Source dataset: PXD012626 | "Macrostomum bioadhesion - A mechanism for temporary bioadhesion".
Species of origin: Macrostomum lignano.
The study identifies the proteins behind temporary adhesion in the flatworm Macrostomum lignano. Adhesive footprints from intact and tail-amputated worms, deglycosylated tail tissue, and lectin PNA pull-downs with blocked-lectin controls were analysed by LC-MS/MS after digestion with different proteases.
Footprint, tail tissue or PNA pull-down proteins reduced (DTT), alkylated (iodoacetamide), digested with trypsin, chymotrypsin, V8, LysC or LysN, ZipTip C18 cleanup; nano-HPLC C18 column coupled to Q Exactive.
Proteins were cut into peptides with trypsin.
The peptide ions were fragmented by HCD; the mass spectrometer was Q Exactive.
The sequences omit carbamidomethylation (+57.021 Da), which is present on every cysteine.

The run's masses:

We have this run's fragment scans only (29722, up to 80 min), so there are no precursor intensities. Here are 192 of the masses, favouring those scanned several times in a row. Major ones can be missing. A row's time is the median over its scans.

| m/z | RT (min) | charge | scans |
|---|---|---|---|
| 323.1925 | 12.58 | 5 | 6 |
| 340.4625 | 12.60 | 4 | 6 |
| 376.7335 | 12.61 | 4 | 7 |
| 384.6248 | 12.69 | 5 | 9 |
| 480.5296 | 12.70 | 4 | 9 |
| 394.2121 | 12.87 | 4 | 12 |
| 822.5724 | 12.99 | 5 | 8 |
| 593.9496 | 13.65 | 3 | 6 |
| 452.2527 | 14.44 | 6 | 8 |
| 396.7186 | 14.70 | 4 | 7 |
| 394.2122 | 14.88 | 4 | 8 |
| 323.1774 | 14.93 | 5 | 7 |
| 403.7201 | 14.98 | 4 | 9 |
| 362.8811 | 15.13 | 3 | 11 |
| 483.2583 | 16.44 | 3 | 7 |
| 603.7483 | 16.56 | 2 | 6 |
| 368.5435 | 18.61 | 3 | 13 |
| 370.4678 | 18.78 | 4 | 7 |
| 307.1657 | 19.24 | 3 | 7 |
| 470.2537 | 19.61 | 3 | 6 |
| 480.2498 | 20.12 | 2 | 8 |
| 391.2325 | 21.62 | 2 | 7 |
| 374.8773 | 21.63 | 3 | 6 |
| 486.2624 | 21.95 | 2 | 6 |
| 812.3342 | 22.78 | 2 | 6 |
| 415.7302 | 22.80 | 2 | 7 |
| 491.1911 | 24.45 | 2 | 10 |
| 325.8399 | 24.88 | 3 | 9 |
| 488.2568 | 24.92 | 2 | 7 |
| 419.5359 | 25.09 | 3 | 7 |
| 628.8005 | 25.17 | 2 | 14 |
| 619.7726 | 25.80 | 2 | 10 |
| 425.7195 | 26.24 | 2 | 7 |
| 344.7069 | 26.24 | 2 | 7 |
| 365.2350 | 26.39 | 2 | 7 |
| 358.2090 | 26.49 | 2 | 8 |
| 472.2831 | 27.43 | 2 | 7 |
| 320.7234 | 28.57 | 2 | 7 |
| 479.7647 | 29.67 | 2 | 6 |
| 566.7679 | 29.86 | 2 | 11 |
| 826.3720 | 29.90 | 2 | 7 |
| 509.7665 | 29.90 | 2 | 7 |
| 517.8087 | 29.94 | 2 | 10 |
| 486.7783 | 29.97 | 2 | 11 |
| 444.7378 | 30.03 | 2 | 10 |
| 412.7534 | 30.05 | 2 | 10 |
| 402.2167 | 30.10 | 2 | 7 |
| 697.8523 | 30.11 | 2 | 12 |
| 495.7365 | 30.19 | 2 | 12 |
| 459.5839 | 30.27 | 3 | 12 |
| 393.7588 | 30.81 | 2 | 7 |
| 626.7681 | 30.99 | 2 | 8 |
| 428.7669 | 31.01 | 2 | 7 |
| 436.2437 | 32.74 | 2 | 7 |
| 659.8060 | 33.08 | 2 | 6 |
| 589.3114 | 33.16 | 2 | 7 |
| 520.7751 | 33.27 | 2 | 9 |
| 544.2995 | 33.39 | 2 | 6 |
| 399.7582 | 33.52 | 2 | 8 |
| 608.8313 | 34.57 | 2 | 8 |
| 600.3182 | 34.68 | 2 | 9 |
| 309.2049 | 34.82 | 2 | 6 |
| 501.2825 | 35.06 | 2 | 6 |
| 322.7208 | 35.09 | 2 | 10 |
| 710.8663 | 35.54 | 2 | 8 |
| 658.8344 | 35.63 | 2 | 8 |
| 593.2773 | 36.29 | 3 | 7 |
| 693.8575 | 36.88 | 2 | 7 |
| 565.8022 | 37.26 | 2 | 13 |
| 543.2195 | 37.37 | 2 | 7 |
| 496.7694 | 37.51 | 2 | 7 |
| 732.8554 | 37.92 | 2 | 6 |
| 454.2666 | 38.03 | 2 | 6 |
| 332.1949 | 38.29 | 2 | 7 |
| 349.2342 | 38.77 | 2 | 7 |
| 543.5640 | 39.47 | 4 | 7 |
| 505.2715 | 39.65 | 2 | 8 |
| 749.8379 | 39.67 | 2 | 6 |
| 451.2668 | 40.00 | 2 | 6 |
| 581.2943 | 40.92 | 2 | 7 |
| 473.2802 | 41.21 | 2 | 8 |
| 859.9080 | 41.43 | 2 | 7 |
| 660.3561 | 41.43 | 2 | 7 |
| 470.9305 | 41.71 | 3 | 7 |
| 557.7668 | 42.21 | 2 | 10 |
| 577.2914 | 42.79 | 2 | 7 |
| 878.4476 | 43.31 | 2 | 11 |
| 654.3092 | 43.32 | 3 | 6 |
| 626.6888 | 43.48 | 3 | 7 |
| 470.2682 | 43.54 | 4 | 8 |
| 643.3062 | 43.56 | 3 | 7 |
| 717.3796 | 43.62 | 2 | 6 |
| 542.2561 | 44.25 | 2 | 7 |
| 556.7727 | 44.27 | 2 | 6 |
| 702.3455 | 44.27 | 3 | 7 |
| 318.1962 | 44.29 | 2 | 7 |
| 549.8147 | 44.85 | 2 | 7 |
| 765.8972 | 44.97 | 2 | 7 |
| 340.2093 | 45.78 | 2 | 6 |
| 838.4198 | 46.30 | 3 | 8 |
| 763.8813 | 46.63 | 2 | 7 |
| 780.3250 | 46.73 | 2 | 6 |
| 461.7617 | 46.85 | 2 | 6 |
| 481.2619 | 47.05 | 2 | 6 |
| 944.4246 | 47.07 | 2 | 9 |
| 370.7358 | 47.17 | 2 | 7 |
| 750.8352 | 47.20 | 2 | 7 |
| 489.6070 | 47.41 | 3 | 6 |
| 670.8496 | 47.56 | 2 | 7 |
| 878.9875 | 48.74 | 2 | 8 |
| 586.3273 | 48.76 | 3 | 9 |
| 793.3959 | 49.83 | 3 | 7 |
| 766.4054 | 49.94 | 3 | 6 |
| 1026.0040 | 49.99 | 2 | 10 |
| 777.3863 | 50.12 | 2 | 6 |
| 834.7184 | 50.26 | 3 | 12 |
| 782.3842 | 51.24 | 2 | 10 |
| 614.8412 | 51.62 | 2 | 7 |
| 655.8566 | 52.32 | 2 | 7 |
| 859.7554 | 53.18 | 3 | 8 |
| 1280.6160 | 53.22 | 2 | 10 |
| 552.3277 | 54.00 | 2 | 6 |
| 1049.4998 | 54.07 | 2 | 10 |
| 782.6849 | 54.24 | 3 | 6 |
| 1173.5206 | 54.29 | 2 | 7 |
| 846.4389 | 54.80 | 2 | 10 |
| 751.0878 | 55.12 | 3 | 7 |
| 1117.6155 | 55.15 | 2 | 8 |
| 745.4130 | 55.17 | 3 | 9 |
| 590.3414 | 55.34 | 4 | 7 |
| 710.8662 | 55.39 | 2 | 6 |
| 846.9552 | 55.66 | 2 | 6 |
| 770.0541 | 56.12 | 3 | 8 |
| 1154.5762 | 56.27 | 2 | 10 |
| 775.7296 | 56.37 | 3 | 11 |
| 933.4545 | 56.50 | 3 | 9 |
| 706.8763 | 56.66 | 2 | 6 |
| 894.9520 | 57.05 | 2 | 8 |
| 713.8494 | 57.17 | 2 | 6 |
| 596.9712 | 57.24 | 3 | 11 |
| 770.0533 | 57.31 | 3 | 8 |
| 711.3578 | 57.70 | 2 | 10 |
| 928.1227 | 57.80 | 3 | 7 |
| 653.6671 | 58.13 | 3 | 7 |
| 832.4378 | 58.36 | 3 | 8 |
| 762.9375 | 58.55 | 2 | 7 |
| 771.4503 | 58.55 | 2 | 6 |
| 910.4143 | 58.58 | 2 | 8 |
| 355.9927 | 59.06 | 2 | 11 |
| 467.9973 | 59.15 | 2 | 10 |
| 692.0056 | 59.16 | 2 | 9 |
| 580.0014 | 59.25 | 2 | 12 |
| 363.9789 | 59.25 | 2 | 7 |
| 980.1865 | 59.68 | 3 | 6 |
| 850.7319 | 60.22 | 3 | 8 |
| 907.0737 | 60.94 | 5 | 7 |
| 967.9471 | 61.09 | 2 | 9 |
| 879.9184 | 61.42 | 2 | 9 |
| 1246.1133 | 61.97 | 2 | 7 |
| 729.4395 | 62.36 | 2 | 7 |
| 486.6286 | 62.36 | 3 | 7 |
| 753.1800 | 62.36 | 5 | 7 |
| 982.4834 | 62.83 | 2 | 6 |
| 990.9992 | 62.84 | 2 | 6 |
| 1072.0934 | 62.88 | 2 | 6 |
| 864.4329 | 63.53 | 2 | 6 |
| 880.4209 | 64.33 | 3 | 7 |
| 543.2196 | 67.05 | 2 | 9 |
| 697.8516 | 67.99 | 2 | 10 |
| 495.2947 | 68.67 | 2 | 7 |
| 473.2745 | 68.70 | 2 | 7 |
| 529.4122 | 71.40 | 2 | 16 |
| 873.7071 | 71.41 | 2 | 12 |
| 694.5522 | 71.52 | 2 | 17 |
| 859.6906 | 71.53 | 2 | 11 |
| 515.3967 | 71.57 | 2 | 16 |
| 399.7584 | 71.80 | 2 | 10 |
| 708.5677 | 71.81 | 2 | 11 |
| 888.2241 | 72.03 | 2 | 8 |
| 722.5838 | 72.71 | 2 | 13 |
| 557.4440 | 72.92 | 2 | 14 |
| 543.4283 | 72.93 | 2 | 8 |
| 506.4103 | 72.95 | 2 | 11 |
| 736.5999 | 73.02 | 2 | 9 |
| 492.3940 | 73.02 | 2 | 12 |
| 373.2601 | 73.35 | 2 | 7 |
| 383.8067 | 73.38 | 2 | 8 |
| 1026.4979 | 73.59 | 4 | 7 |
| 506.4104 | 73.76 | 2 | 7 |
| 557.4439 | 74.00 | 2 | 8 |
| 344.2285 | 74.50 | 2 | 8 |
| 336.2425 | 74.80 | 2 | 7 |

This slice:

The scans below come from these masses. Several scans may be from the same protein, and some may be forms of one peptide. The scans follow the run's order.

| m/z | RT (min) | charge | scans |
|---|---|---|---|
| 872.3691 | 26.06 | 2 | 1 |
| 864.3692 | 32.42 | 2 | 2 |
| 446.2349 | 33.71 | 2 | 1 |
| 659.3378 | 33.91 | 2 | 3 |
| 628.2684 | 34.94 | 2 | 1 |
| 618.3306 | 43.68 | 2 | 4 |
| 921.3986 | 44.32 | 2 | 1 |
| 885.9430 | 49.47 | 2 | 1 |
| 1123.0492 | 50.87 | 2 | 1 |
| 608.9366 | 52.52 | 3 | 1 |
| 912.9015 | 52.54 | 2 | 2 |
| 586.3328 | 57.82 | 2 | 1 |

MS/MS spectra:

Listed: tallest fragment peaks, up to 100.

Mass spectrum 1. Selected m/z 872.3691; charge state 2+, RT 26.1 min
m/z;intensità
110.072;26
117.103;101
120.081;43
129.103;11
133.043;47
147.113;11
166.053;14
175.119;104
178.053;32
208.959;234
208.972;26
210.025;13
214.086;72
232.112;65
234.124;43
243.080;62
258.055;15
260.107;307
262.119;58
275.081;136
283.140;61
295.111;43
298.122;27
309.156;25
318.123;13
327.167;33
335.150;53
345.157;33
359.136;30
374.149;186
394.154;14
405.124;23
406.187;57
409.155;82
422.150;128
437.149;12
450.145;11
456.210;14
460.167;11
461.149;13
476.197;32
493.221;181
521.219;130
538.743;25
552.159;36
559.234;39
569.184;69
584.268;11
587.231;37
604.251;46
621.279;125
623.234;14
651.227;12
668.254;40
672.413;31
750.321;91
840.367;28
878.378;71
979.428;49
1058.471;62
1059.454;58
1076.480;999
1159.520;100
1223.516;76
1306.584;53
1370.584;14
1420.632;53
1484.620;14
Ion assignments: 175.119 y1; 335.150 y2; 406.187 y3; 493.221 y4; 621.279 y5; 750.321 y6; 878.378 y7; 979.428 y8; 1076.480 y9; 538.743 y9++; 1223.516 y10; 1370.584 y11; 1484.620 y12; 260.107 b2; 374.149 b3; 521.219 b4; 668.254 b5; 318.123 y2-NH3; 476.197 y4-NH3; 604.251 y5-NH3; 1058.471 y9-H2O; 1059.454 y9-NH3; 1159.520 y10-CH4SO; 1306.584 y11-CH4SO; 1420.632 y12-CH4SO; 651.227 b5-NH3; 232.112 a2; 840.367 precursor-CH4SO++; 234.124 internal NF-CO; 262.119 internal NF; 275.081 internal CN; 295.111 internal FM[Oxidation]; 309.156 internal PTQ-H2O; 327.167 internal PTQ; 409.155 internal NFM[Oxidation]; 422.150 internal CNF; 456.210 internal PTQE; 569.184 internal CNFM[Oxidation]; 584.268 internal PTQEQ; 120.081 imm. F; 133.043 imm. C(cam)
Plausible peptides:
  VCNFM[Oxidation]PTQEQSACR | confident
Protein: Pulmonary surfactant-associated protein B (BOX15_Mlig011638g1, A0A267FH96)

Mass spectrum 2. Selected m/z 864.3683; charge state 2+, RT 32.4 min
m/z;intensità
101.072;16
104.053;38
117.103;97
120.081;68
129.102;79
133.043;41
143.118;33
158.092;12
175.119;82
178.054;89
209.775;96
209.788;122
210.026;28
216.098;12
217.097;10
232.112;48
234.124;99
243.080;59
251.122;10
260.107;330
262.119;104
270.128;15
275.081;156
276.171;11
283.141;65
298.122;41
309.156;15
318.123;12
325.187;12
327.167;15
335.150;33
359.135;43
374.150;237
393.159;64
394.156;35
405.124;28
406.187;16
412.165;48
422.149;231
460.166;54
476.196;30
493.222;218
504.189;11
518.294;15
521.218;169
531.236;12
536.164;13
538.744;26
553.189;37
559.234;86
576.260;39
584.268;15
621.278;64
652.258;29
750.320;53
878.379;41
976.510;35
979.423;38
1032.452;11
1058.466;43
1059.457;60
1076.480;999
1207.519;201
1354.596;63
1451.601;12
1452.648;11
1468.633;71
Against scan 1, the neutral mass is about 16.00 Da lighter. Shared peaks include that scan's y3, y4, y5, y6, y7, y8, y9 and y9++. Moved by the same mass: that scan's b5 to 652.258, y10 to 1207.519, y11 to 1354.596, y12 to 1468.633.
Ion assignments: 175.119 y1; 335.150 y2; 406.187 y3; 493.222 y4; 621.278 y5; 750.320 y6; 878.379 y7; 979.423 y8; 1076.480 y9; 538.744 y9++; 1207.519 y10; 1354.596 y11; 1468.633 y12; 260.107 b2; 374.150 b3; 521.218 b4; 652.258 b5; 158.092 y1-NH3; 318.123 y2-NH3; 476.196 y4-NH3; 1058.466 y9-H2O; 1059.457 y9-NH3; 1451.601 y12-NH3; 504.189 b4-NH3; 232.112 a2; 216.098 internal QS; 234.124 internal NF-CO; 262.119 internal NF; 275.081 internal CN; 309.156 internal PTQ-H2O; 327.167 internal PTQ; 393.159 internal NFM; 422.149 internal CNF; 553.189 internal CNFM; 584.268 internal PTQEQ; 101.072 imm. Q; 104.053 imm. M; 120.081 imm. F; 133.043 imm. C(cam)
Plausible peptides:
  VCNFMPTQEQSACR | confident
Protein: Pulmonary surfactant-associated protein B (BOX15_Mlig011638g1, A0A267FH96)

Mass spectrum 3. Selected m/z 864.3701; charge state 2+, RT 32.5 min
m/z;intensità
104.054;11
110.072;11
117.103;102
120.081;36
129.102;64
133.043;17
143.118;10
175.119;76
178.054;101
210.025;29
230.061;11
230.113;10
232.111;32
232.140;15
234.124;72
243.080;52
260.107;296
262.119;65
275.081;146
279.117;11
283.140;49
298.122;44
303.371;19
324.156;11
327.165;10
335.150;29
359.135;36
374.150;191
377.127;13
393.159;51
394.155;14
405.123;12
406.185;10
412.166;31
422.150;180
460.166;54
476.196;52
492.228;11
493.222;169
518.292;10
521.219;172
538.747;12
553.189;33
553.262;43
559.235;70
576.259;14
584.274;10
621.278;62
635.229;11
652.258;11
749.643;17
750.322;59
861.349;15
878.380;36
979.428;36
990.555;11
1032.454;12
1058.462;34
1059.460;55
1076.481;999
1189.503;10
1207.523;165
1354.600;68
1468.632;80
Same precursor as scan 2 and at about the same time. Shared peaks include scan 2's y6, y7, y8, y9, y9++, y10, y11 and y12.
Ion assignments: 175.119 y1; 335.150 y2; 406.185 y3; 493.222 y4; 621.278 y5; 750.322 y6; 878.380 y7; 979.428 y8; 1076.481 y9; 538.747 y9++; 1207.523 y10; 1354.600 y11; 1468.632 y12; 260.107 b2; 374.150 b3; 521.219 b4; 652.258 b5; 476.196 y4-NH3; 861.349 y7-NH3; 1058.462 y9-H2O; 1059.460 y9-NH3; 1189.503 y10-H2O; 635.229 b5-NH3; 232.111 a2; 230.113 internal TQ; 234.124 internal NF-CO; 262.119 internal NF; 275.081 internal CN; 279.117 internal FM; 327.165 internal PTQ; 393.159 internal NFM; 422.150 internal CNF; 553.189 internal CNFM; 104.054 imm. M; 120.081 imm. F; 133.043 imm. C(cam)
Plausible peptides:
  VCNFMPTQEQSACR | confident
Protein: Pulmonary surfactant-associated protein B (BOX15_Mlig011638g1, A0A267FH96)

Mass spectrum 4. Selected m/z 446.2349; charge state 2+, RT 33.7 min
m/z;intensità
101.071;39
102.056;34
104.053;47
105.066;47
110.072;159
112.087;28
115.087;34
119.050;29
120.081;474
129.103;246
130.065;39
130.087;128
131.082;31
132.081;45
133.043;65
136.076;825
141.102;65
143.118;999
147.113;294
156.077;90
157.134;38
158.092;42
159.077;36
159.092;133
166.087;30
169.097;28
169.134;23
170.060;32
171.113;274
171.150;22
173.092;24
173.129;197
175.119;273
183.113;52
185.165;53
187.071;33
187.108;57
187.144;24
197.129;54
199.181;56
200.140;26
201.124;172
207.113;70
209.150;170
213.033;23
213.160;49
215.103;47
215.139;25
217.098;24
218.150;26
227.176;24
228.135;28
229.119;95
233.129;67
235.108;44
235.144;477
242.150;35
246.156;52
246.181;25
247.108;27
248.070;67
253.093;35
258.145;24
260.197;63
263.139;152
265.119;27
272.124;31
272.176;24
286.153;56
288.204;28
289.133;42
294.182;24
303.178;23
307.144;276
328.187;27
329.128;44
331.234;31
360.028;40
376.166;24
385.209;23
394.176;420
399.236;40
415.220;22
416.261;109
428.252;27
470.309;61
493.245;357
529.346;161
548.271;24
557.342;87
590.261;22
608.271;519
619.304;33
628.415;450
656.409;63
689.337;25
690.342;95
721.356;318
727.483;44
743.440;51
Ion assignments: 147.113 y1; 307.144 y2; 394.176 y3; 493.245 y4; 608.271 y5; 721.356 y6; 171.113 b2; 129.103 y1-H2O; 130.087 y1-NH3; 289.133 y2-H2O; 376.166 y3-H2O; 590.261 y5-H2O; 143.118 a2; 328.187 internal LDV; 415.220 internal LDVS; 133.043 imm. C(cam)
Plausible peptides:
  GLLDVSCK | fairly confident
Protein: S-phase kinase-associated protein 1 (BOX15_Mlig001336g2, A0A267EHK5)
Looks chimeric with: FSVSPVVR, 2+, precursor 445.76. Ions: 175.119 y1; 235.108 b2; 470.309 y4; 557.342 y5; 656.409 y6; 743.440 y7

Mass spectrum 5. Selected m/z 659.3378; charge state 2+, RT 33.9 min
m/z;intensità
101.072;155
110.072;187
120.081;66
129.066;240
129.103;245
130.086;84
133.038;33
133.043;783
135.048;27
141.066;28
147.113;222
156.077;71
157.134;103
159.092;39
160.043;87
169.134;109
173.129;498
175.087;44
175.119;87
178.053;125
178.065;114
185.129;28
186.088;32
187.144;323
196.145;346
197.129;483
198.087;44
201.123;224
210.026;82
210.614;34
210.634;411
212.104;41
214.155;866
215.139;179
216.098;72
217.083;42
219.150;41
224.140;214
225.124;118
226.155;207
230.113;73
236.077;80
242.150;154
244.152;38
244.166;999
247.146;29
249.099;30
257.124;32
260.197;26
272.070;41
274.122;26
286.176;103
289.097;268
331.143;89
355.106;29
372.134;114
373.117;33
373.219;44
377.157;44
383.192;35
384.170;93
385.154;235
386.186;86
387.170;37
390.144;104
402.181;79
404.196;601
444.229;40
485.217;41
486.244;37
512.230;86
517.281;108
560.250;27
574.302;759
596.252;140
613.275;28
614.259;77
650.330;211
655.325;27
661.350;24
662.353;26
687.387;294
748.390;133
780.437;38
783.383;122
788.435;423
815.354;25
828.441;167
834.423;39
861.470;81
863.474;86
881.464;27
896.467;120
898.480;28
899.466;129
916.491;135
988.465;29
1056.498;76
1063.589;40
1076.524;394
Ion assignments: 147.113 y1; 244.166 y2; 404.196 y3; 517.281 y4; 574.302 y5; 687.387 y6; 788.435 y7; 916.491 y8; 1076.524 y9; 242.150 b2; 402.181 b3; 129.103 y1-H2O; 130.086 y1-NH3; 226.155 y2-H2O; 386.186 y3-H2O; 387.170 y3-NH3; 898.480 y8-H2O; 899.466 y8-NH3; 224.140 b2-H2O; 225.124 b2-NH3; 384.170 b3-H2O; 385.154 b3-NH3; 512.230 b4-H2O; 613.275 b5-H2O; 614.259 b5-NH3; 783.383 b7-H2O; 896.467 b8-H2O; 1056.498 b9-H2O; 101.072 a1; 214.155 a2; 650.330 precursor-H2O++; 187.144 internal TI-CO; 197.129 internal TI-H2O; 212.104 internal QT-H2O; 215.139 internal TI; 230.113 internal QT; 274.122 internal IC; 289.097 internal CQ; 331.143 internal GLC; 372.134 internal CQT-H2O; 390.144 internal CQT; 444.229 internal IGLC; 133.043 imm. C(cam)
Plausible peptides:
  QICQTIGLCPK | confident
Protein: Pulmonary surfactant-associated protein B (BOX15_Mlig011638g1, A0A267FH96)

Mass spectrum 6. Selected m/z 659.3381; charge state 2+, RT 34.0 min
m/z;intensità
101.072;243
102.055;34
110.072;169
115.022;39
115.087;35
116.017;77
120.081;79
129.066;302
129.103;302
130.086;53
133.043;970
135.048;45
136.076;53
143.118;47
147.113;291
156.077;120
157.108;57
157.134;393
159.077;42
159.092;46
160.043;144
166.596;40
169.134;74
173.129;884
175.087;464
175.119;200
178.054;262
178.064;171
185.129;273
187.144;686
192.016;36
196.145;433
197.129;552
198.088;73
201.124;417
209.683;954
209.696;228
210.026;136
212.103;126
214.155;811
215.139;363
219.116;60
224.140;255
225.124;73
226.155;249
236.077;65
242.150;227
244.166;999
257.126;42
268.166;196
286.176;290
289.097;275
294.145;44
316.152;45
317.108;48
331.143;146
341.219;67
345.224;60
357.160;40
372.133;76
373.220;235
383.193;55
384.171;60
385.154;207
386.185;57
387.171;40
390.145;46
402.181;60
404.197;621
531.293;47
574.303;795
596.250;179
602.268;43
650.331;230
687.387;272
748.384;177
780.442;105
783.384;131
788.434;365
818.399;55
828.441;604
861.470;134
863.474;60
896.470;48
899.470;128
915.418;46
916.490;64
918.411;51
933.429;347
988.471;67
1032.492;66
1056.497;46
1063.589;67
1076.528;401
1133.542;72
Same precursor as scan 5 and at about the same time. Shared peaks include that scan's y1, y2, y3, y5, y6, y7, y8 and y9.
Ion assignments: 147.113 y1; 244.166 y2; 404.197 y3; 574.303 y5; 687.387 y6; 788.434 y7; 916.490 y8; 1076.528 y9; 242.150 b2; 402.181 b3; 129.103 y1-H2O; 130.086 y1-NH3; 226.155 y2-H2O; 386.185 y3-H2O; 387.171 y3-NH3; 899.470 y8-NH3; 224.140 b2-H2O; 225.124 b2-NH3; 384.171 b3-H2O; 385.154 b3-NH3; 783.384 b7-H2O; 896.470 b8-H2O; 1056.497 b9-H2O; 101.072 a1; 214.155 a2; 650.331 precursor-H2O++; 331.143 internal GLC; 372.133 internal CQT-H2O; 390.145 internal CQT; 133.043 imm. C(cam)
Plausible peptides:
  QICQTIGLCPK | confident
Protein: Pulmonary surfactant-associated protein B (BOX15_Mlig011638g1, A0A267FH96)

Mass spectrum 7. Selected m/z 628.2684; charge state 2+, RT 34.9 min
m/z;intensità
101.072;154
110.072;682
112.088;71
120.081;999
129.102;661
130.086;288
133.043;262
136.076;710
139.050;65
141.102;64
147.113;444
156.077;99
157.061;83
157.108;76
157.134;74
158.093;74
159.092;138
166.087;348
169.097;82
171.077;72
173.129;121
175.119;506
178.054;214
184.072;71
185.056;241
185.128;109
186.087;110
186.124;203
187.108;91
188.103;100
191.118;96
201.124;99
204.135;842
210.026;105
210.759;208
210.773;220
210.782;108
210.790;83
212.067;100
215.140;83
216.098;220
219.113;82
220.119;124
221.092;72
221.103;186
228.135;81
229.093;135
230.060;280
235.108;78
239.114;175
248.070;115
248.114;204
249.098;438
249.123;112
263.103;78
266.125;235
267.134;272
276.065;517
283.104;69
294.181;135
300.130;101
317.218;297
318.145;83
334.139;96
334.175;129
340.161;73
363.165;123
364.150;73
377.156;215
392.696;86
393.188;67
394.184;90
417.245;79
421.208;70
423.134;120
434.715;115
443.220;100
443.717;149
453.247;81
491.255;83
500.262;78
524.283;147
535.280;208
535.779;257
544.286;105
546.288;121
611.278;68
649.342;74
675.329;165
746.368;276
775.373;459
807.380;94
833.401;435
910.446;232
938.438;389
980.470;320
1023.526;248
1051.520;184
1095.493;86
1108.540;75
Ion assignments: 175.119 y1; 417.245 y3; 546.288 y4; 675.329 y5; 746.368 y6; 833.401 y7; 980.470 y8; 1095.493 y9; 276.065 b2; 423.134 b3; 157.108 y1-H2O; 158.093 y1-NH3; 133.043 a1; 248.070 a2; 112.088 imm. R-NH3; 120.081 imm. F
Plausible peptides:
  CDFSAEELER | confident
Protein: S-phase kinase-associated protein 1 (BOX15_Mlig001336g2, A0A267EHK5)

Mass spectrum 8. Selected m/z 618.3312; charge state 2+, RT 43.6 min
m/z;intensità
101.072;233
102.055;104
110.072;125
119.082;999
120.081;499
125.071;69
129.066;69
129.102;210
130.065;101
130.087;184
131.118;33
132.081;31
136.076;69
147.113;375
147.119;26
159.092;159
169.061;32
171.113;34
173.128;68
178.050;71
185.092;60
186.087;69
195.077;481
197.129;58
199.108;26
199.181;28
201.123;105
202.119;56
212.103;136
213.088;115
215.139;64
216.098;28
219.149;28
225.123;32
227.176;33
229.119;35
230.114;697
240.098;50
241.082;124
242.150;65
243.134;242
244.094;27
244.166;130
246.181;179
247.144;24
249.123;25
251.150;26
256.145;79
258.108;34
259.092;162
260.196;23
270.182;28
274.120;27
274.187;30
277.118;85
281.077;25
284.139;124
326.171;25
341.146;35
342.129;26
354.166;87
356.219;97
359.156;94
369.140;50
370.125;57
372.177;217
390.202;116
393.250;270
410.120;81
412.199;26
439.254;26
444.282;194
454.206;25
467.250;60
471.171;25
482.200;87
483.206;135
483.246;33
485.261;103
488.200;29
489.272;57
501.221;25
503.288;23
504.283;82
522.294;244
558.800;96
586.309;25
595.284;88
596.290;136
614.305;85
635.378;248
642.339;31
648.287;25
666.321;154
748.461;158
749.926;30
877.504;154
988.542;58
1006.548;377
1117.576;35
Ion assignments: 147.113 y1; 246.181 y2; 393.250 y3; 522.294 y4; 635.378 y5; 748.461 y6; 877.504 y7; 439.254 y7++; 1006.548 y8; 230.114 b2; 359.156 b3; 488.200 b4; 129.102 y1-H2O; 130.087 y1-NH3; 504.283 y4-H2O; 988.542 y8-H2O; 1117.576 y9-NH3; 558.800 y9-H2O++; 212.103 b2-H2O; 213.088 b2-NH3; 341.146 b3-H2O; 342.129 b3-NH3; 471.171 b4-NH3; 202.119 a2; 354.166 internal EEI-H2O; 356.219 internal EII; 372.177 internal EEI; 390.202 internal IEF; 485.261 internal EEII; 489.272 internal IEFV; 503.288 internal IIEF; 101.072 imm. Q; 102.055 imm. E; 120.081 imm. F
Plausible peptides:
  TQEEIIEFVK | confident
Protein: Pulmonary surfactant-associated protein B (BOX15_Mlig011638g1, A0A267FH96)

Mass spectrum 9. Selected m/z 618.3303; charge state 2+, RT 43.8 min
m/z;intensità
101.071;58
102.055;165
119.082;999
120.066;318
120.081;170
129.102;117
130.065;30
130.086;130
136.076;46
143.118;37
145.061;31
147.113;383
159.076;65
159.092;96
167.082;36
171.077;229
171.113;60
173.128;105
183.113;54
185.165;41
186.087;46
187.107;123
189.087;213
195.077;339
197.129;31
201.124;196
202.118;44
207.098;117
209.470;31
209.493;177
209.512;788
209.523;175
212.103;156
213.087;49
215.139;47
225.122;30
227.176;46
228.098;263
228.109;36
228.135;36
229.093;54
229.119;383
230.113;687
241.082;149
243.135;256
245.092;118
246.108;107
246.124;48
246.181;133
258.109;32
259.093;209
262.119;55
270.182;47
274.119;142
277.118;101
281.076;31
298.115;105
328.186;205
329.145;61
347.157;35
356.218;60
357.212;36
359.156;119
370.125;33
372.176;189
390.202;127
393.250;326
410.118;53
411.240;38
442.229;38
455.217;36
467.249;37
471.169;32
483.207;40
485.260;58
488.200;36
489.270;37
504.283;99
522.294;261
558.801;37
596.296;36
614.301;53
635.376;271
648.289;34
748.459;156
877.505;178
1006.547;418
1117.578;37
Same precursor as scan 8 and at about the same time. Recurring here: that scan's y1, y2, y3, y4, y5, y6, y7 and y8.
Ion assignments: 147.113 y1; 246.181 y2; 393.250 y3; 522.294 y4; 635.376 y5; 748.459 y6; 877.505 y7; 1006.547 y8; 230.113 b2; 359.156 b3; 488.200 b4; 129.102 y1-H2O; 130.086 y1-NH3; 504.283 y4-H2O; 1117.578 y9-NH3; 558.801 y9-H2O++; 212.103 b2-H2O; 213.087 b2-NH3; 471.169 b4-NH3; 202.118 a2; 356.218 internal EII; 372.176 internal EEI; 390.202 internal IEF; 485.260 internal EEII; 489.270 internal IEFV; 101.071 imm. Q; 102.055 imm. E; 120.081 imm. F
Plausible peptides:
  TQEEIIEFVK | confident
Protein: Pulmonary surfactant-associated protein B (BOX15_Mlig011638g1, A0A267FH96)

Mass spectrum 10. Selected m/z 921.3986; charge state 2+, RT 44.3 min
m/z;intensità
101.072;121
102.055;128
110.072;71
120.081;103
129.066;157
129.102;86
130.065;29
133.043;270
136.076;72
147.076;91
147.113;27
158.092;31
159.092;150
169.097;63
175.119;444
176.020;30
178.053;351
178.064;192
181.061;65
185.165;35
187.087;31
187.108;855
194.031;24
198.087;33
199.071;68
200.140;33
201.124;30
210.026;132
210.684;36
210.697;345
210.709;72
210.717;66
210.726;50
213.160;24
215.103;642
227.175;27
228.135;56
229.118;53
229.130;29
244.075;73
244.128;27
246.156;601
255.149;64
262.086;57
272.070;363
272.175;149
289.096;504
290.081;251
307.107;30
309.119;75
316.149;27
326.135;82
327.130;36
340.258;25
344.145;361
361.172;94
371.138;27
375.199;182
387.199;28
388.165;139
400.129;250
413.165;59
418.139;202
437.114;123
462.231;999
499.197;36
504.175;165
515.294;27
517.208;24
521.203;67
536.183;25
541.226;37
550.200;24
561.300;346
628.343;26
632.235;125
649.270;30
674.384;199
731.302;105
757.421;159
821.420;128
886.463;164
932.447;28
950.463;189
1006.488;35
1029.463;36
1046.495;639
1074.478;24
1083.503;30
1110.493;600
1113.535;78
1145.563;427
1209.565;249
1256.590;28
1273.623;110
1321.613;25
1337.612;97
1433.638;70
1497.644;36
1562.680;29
Ion assignments: 175.119 y1; 246.156 y2; 375.199 y3; 462.231 y4; 561.300 y5; 674.384 y6; 821.420 y7; 950.463 y8; 1110.493 y9; 1209.565 y10; 1337.612 y11; 1497.644 y12; 215.103 b2; 344.145 b3; 504.175 b4; 632.235 b5; 731.302 b6; 158.092 y1-NH3; 229.130 y2-NH3; 757.421 y7-CH4SO; 886.463 y8-CH4SO; 932.447 y8-H2O; 1046.495 y9-CH4SO; 1145.563 y10-CH4SO; 1273.623 y11-CH4SO; 326.135 b3-H2O; 187.108 a2; 316.149 a3; 185.165 internal LV-CO; 200.140 internal QV-CO; 201.124 internal VE-CO; 213.160 internal LV; 228.135 internal QV; 229.118 internal VE; 262.086 internal EC-CO; 272.070 internal EC-H2O; 289.096 internal CQ; 290.081 internal EC; 388.165 internal CQV; 400.129 internal ECQ-H2O; 418.139 internal ECQ; 437.114 internal CEM[Oxidation]; 517.208 internal VECQ; 536.183 internal VCEM[Oxidation]; 550.200 internal CEM[Oxidation]L; 101.072 imm. Q; 102.055 imm. E; 133.043 imm. C(cam)
Plausible peptides:
  DVECQVCEM[Oxidation]LVSEAR isolated at M+1 | confident
Protein: Pulmonary surfactant-associated protein B (BOX15_Mlig011638g1, A0A267FH96)

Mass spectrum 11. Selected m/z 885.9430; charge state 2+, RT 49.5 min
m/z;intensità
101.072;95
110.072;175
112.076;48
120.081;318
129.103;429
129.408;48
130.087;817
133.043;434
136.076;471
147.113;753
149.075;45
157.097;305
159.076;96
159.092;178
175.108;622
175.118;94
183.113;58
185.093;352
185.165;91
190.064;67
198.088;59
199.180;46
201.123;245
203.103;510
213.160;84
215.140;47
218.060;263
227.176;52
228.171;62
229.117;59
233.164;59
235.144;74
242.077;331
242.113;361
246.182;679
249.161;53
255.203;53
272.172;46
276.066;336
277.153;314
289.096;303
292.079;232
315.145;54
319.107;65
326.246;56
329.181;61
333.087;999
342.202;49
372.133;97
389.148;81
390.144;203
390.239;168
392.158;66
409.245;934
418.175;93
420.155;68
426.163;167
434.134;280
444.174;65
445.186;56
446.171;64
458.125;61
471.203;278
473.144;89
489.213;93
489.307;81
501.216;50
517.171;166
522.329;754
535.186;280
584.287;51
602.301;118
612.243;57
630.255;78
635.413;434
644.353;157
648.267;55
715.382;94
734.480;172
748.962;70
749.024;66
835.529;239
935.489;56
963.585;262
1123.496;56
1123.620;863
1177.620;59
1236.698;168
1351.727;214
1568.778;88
Ion assignments: 147.113 y1; 246.182 y2; 409.245 y3; 522.329 y4; 635.413 y5; 734.480 y6; 835.529 y7; 963.585 y8; 1123.620 y9; 1236.698 y10; 1351.727 y11; 1568.778 y13; 203.103 b2; 420.155 b4; 535.186 b5; 648.267 b6; 129.103 y1-H2O; 130.087 y1-NH3; 228.171 y2-H2O; 185.093 b2-H2O; 242.113 b3-H2O; 517.171 b5-H2O; 630.255 b6-H2O; 175.108 a2; 392.158 a4; 159.076 internal TG; 183.113 internal TV-H2O; 185.165 internal VI-CO; 190.064 internal GC-CO; 199.180 internal IL-CO; 201.123 internal TV; 213.160 internal VI; 218.060 internal GC; 227.176 internal IL; 229.117 internal DI; 249.161 internal LY-CO; 276.066 internal CD; 277.153 internal LY; 289.096 internal CQ; 319.107 internal TGC; 326.246 internal VIL; 329.181 internal QTV; 333.087 internal GCD; 372.133 internal CQT-H2O; 389.148 internal CDI; 390.144 internal CQT; 390.239 internal ILY; 434.134 internal TGCD; 446.171 internal GCDI; 489.213 internal CQTV; 489.307 internal VILY; 101.072 imm. Q; 133.043 imm. C(cam); 136.076 imm. Y
Plausible peptides:
  TTGCDICQTVILYVK | confident
Protein: Pulmonary surfactant-associated protein B (BOX15_Mlig011638g1, A0A267FH96)

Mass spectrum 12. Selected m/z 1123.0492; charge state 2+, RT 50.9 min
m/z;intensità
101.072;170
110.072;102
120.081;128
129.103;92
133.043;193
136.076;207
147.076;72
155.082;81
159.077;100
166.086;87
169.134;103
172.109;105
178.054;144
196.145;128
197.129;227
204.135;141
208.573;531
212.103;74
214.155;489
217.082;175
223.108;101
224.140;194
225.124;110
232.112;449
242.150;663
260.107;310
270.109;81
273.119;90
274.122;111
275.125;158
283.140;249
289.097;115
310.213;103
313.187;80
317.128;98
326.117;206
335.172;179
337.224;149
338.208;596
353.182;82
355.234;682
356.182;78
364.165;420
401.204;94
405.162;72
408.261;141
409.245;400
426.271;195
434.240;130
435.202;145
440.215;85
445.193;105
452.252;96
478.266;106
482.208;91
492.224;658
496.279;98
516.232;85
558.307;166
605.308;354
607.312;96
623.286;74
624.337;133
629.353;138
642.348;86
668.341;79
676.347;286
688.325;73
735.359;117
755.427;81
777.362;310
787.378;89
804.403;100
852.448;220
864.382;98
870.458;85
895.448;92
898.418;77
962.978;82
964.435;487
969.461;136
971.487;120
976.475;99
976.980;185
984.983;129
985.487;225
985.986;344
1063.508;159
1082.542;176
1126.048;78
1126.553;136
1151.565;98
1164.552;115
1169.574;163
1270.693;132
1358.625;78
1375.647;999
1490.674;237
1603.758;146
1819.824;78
Ion assignments: 204.135 y2; 364.165 y3; 435.202 y4; 492.224 y5; 605.308 y6; 676.347 y7; 804.403 y8; 964.435 y9; 1063.508 y10; 1164.552 y11; 1375.647 y13; 688.325 y13++; 1490.674 y14; 1603.758 y15; 1819.824 y17; 242.150 b2; 355.234 b3; 426.271 b4; 642.348 b6; 755.427 b7; 870.458 b8; 129.103 y1-H2O; 787.378 y8-NH3; 1358.625 y13-NH3; 224.140 b2-H2O; 225.124 b2-NH3; 337.224 b3-H2O; 338.208 b3-NH3; 408.261 b4-H2O; 409.245 b4-NH3; 496.279 b5-NH3; 624.337 b6-H2O; 852.448 b8-H2O; 101.072 a1; 214.155 a2; 159.077 internal AS; 212.103 internal PN; 217.082 internal SE; 232.112 internal VC-CO; 260.107 internal VC; 289.097 internal CQ; 313.187 internal QAL; 401.204 internal LASE; 440.215 internal LDPN; 445.193 internal SELD; 133.043 imm. C(cam)
Plausible peptides:
  QLLASELDPNTVCQALGACGK | confident
Protein: Pulmonary surfactant-associated protein B (BOX15_Mlig011638g1, A0A267FH96)

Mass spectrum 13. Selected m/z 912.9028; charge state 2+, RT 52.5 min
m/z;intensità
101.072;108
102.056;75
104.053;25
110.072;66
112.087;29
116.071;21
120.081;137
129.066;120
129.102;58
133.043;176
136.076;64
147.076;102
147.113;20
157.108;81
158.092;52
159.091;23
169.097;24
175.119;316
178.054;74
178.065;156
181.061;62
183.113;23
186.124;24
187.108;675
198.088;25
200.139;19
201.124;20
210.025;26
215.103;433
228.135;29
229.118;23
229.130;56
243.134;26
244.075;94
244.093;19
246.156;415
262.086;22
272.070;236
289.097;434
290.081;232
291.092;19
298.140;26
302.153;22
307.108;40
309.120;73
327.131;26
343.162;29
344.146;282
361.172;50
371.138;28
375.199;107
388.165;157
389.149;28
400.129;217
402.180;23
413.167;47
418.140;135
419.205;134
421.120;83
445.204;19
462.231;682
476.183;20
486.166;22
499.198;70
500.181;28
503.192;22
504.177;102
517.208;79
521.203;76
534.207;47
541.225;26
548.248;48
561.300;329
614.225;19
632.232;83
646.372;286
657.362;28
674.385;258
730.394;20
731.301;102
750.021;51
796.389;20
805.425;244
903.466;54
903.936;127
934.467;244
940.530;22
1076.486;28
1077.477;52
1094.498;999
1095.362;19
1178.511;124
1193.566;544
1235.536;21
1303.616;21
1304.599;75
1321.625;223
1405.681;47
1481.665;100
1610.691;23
Ion assignments: 175.119 y1; 246.156 y2; 375.199 y3; 462.231 y4; 561.300 y5; 674.385 y6; 805.425 y7; 934.467 y8; 1094.498 y9; 1193.566 y10; 1321.625 y11; 1481.665 y12; 1610.691 y13; 215.103 b2; 344.146 b3; 504.177 b4; 632.232 b5; 731.301 b6; 157.108 y1-H2O; 158.092 y1-NH3; 229.130 y2-NH3; 445.204 y4-NH3; 657.362 y6-NH3; 1076.486 y9-H2O; 1077.477 y9-NH3; 1303.616 y11-H2O; 1304.599 y11-NH3; 486.166 b4-H2O; 614.225 b5-H2O; 187.108 a2; 476.183 a4; 200.139 internal QV-CO; 201.124 internal VE-CO; 228.135 internal QV; 229.118 internal VE; 262.086 internal EC-CO; 272.070 internal EC-H2O; 289.097 internal CQ; 290.081 internal EC; 371.138 internal VEC-H2O; 388.165 internal CQV; 389.149 internal VEC; 400.129 internal ECQ-H2O; 418.140 internal ECQ; 421.120 internal CEM; 517.208 internal VECQ; 534.207 internal CEML; 101.072 imm. Q; 102.056 imm. E; 104.053 imm. M; 112.087 imm. R-NH3; 133.043 imm. C(cam)
Plausible peptides:
  DVECQVCEMLVSEAR | confident
Protein: Pulmonary surfactant-associated protein B (BOX15_Mlig011638g1, A0A267FH96)

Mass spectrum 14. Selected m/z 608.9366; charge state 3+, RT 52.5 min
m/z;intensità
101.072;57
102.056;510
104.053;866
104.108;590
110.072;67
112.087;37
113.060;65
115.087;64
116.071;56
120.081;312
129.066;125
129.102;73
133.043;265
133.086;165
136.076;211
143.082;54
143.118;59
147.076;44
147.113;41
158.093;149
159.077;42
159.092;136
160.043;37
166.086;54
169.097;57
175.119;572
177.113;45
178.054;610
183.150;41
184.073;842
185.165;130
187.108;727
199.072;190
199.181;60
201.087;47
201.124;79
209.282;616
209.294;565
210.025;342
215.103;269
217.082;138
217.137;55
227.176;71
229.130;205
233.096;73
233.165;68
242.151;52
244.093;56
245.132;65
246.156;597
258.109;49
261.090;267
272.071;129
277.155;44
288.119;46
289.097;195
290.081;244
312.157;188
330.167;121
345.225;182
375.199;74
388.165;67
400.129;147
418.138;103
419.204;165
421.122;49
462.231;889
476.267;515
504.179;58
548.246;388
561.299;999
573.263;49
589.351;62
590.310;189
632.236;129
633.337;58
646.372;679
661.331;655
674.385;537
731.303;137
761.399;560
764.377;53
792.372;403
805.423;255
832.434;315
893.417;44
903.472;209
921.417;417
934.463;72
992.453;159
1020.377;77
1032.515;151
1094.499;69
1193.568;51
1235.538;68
Same neutral mass as scan 13, at another charge and at about the same time. Shared peaks include that scan's y3, y4, y5, y6, y7, y8, y9 and y10.
Ion assignments: 175.119 y1; 246.156 y2; 375.199 y3; 462.231 y4; 561.299 y5; 674.385 y6; 805.423 y7; 934.463 y8; 1094.499 y9; 1193.568 y10; 215.103 b2; 504.179 b4; 632.236 b5; 731.303 b6; 1020.377 b8; 158.093 y1-NH3; 229.130 y2-NH3; 187.108 a2; 288.119 internal SEA; 388.165 internal CQV; 400.129 internal ECQ-H2O; 418.138 internal ECQ; 421.122 internal CEM; 101.072 imm. Q; 102.056 imm. E; 104.053 imm. M; 112.087 imm. R-NH3; 133.043 imm. C(cam)
Plausible peptides:
  DVECQVCEMLVSEAR | confident
Protein: Pulmonary surfactant-associated protein B (BOX15_Mlig011638g1, A0A267FH96)

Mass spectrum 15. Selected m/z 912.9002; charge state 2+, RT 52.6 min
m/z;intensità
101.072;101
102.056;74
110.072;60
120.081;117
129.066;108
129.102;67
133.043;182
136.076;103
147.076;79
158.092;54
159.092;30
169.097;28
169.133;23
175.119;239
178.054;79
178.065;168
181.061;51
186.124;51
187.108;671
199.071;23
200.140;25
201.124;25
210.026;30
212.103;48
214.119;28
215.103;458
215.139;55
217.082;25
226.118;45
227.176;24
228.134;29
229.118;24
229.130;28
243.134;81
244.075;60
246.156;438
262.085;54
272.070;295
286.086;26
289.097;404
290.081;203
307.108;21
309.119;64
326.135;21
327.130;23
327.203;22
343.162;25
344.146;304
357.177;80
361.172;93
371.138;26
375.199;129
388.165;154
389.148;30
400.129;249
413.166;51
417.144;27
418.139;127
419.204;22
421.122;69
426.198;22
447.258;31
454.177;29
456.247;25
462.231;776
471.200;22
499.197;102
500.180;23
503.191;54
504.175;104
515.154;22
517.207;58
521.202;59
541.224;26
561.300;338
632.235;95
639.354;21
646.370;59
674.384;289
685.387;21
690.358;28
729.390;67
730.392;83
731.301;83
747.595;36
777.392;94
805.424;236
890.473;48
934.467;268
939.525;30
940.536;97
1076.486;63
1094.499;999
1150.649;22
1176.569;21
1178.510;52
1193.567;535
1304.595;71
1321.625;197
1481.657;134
Same neutral mass as scan 14, in a different charge state and at about the same time. The peaks in common include scan 14's y3, y4, y5, y6, y7, y8, y9 and y10.
Ion assignments: 175.119 y1; 246.156 y2; 375.199 y3; 462.231 y4; 561.300 y5; 674.384 y6; 805.424 y7; 934.467 y8; 1094.499 y9; 1193.567 y10; 1321.625 y11; 1481.657 y12; 215.103 b2; 344.146 b3; 504.175 b4; 632.235 b5; 731.301 b6; 158.092 y1-NH3; 229.130 y2-NH3; 1076.486 y9-H2O; 1304.595 y11-NH3; 326.135 b3-H2O; 187.108 a2; 199.071 internal SE-H2O; 200.140 internal QV-CO; 201.124 internal VE-CO; 217.082 internal SE; 228.134 internal QV; 229.118 internal VE; 262.085 internal EC-CO; 272.070 internal EC-H2O; 289.097 internal CQ; 290.081 internal EC; 371.138 internal VEC-H2O; 388.165 internal CQV; 389.148 internal VEC; 400.129 internal ECQ-H2O; 418.139 internal ECQ; 421.122 internal CEM; 517.207 internal VECQ; 101.072 imm. Q; 102.056 imm. E; 133.043 imm. C(cam)
Plausible peptides:
  DVECQVCEMLVSEAR | confident
Protein: Pulmonary surfactant-associated protein B (BOX15_Mlig011638g1, A0A267FH96)

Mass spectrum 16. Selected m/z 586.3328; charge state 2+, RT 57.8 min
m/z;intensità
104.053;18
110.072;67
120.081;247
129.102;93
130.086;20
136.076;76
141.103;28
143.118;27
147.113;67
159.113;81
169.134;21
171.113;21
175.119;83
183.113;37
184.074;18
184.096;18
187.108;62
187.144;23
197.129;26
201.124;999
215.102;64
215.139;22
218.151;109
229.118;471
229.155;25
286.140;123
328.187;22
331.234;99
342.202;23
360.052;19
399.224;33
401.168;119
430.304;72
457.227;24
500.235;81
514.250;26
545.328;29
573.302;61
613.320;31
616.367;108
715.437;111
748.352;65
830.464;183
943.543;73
Ion assignments: 147.113 y1; 218.151 y2; 331.234 y3; 430.304 y4; 545.328 y5; 616.367 y6; 715.437 y7; 830.464 y8; 943.543 y9; 229.118 b2; 342.202 b3; 457.227 b4; 129.102 y1-H2O; 130.086 y1-NH3; 201.124 a2; 143.118 internal VA-CO; 171.113 internal VA; 187.108 internal DV-CO; 215.102 internal DV; 286.140 internal DVA; 328.187 internal LDV; 399.224 internal LDVA; 401.168 internal DVAD
Plausible peptides:
  DLLDVADVLAK | confident
Protein: GrpE protein homolog (A0A1I8J972)

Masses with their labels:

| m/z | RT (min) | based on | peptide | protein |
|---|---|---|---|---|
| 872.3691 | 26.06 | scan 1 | VCNFM[Oxidation]PTQEQSACR | Pulmonary surfactant-associated protein B (A0A267FH96) |
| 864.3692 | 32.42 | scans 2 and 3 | VCNFMPTQEQSACR | Pulmonary surfactant-associated protein B (A0A267FH96) |
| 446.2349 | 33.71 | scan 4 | GLLDVSCK | S-phase kinase-associated protein 1 (A0A267EHK5) |
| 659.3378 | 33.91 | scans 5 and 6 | QICQTIGLCPK | Pulmonary surfactant-associated protein B (A0A267FH96) |
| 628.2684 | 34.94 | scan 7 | CDFSAEELER | S-phase kinase-associated protein 1 (A0A267EHK5) |
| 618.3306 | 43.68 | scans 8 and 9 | TQEEIIEFVK | Pulmonary surfactant-associated protein B (A0A267FH96) |
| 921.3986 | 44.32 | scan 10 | DVECQVCEM[Oxidation]LVSEAR isolated at M+1 | Pulmonary surfactant-associated protein B (A0A267FH96) |
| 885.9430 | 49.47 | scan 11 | TTGCDICQTVILYVK | Pulmonary surfactant-associated protein B (A0A267FH96) |
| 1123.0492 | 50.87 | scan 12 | QLLASELDPNTVCQALGACGK | Pulmonary surfactant-associated protein B (A0A267FH96) |
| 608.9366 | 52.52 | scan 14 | DVECQVCEMLVSEAR | Pulmonary surfactant-associated protein B (A0A267FH96) |
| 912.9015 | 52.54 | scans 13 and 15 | DVECQVCEMLVSEAR | Pulmonary surfactant-associated protein B (A0A267FH96) |
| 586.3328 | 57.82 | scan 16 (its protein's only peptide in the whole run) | DLLDVADVLAK | GrpE protein homolog (A0A1I8J972) (rests on one peptide) |

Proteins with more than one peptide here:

- Scans 1, 2, 3, 5, 6, 8, 9, 10, 11, 12, 13, 14 and 15: 6 peptides of Pulmonary surfactant-associated protein B (BOX15_Mlig011638g1, A0A267FH96). These scans cover residues 308-322, 330-339, 366-386, 492-506, 525-538 and 560-570 of its 598 residues.
- Scans 4 and 7: 2 peptides of S-phase kinase-associated protein 1 (BOX15_Mlig001336g2, A0A267EHK5). These scans cover residues 119-126 and 148-157 of its 168 residues.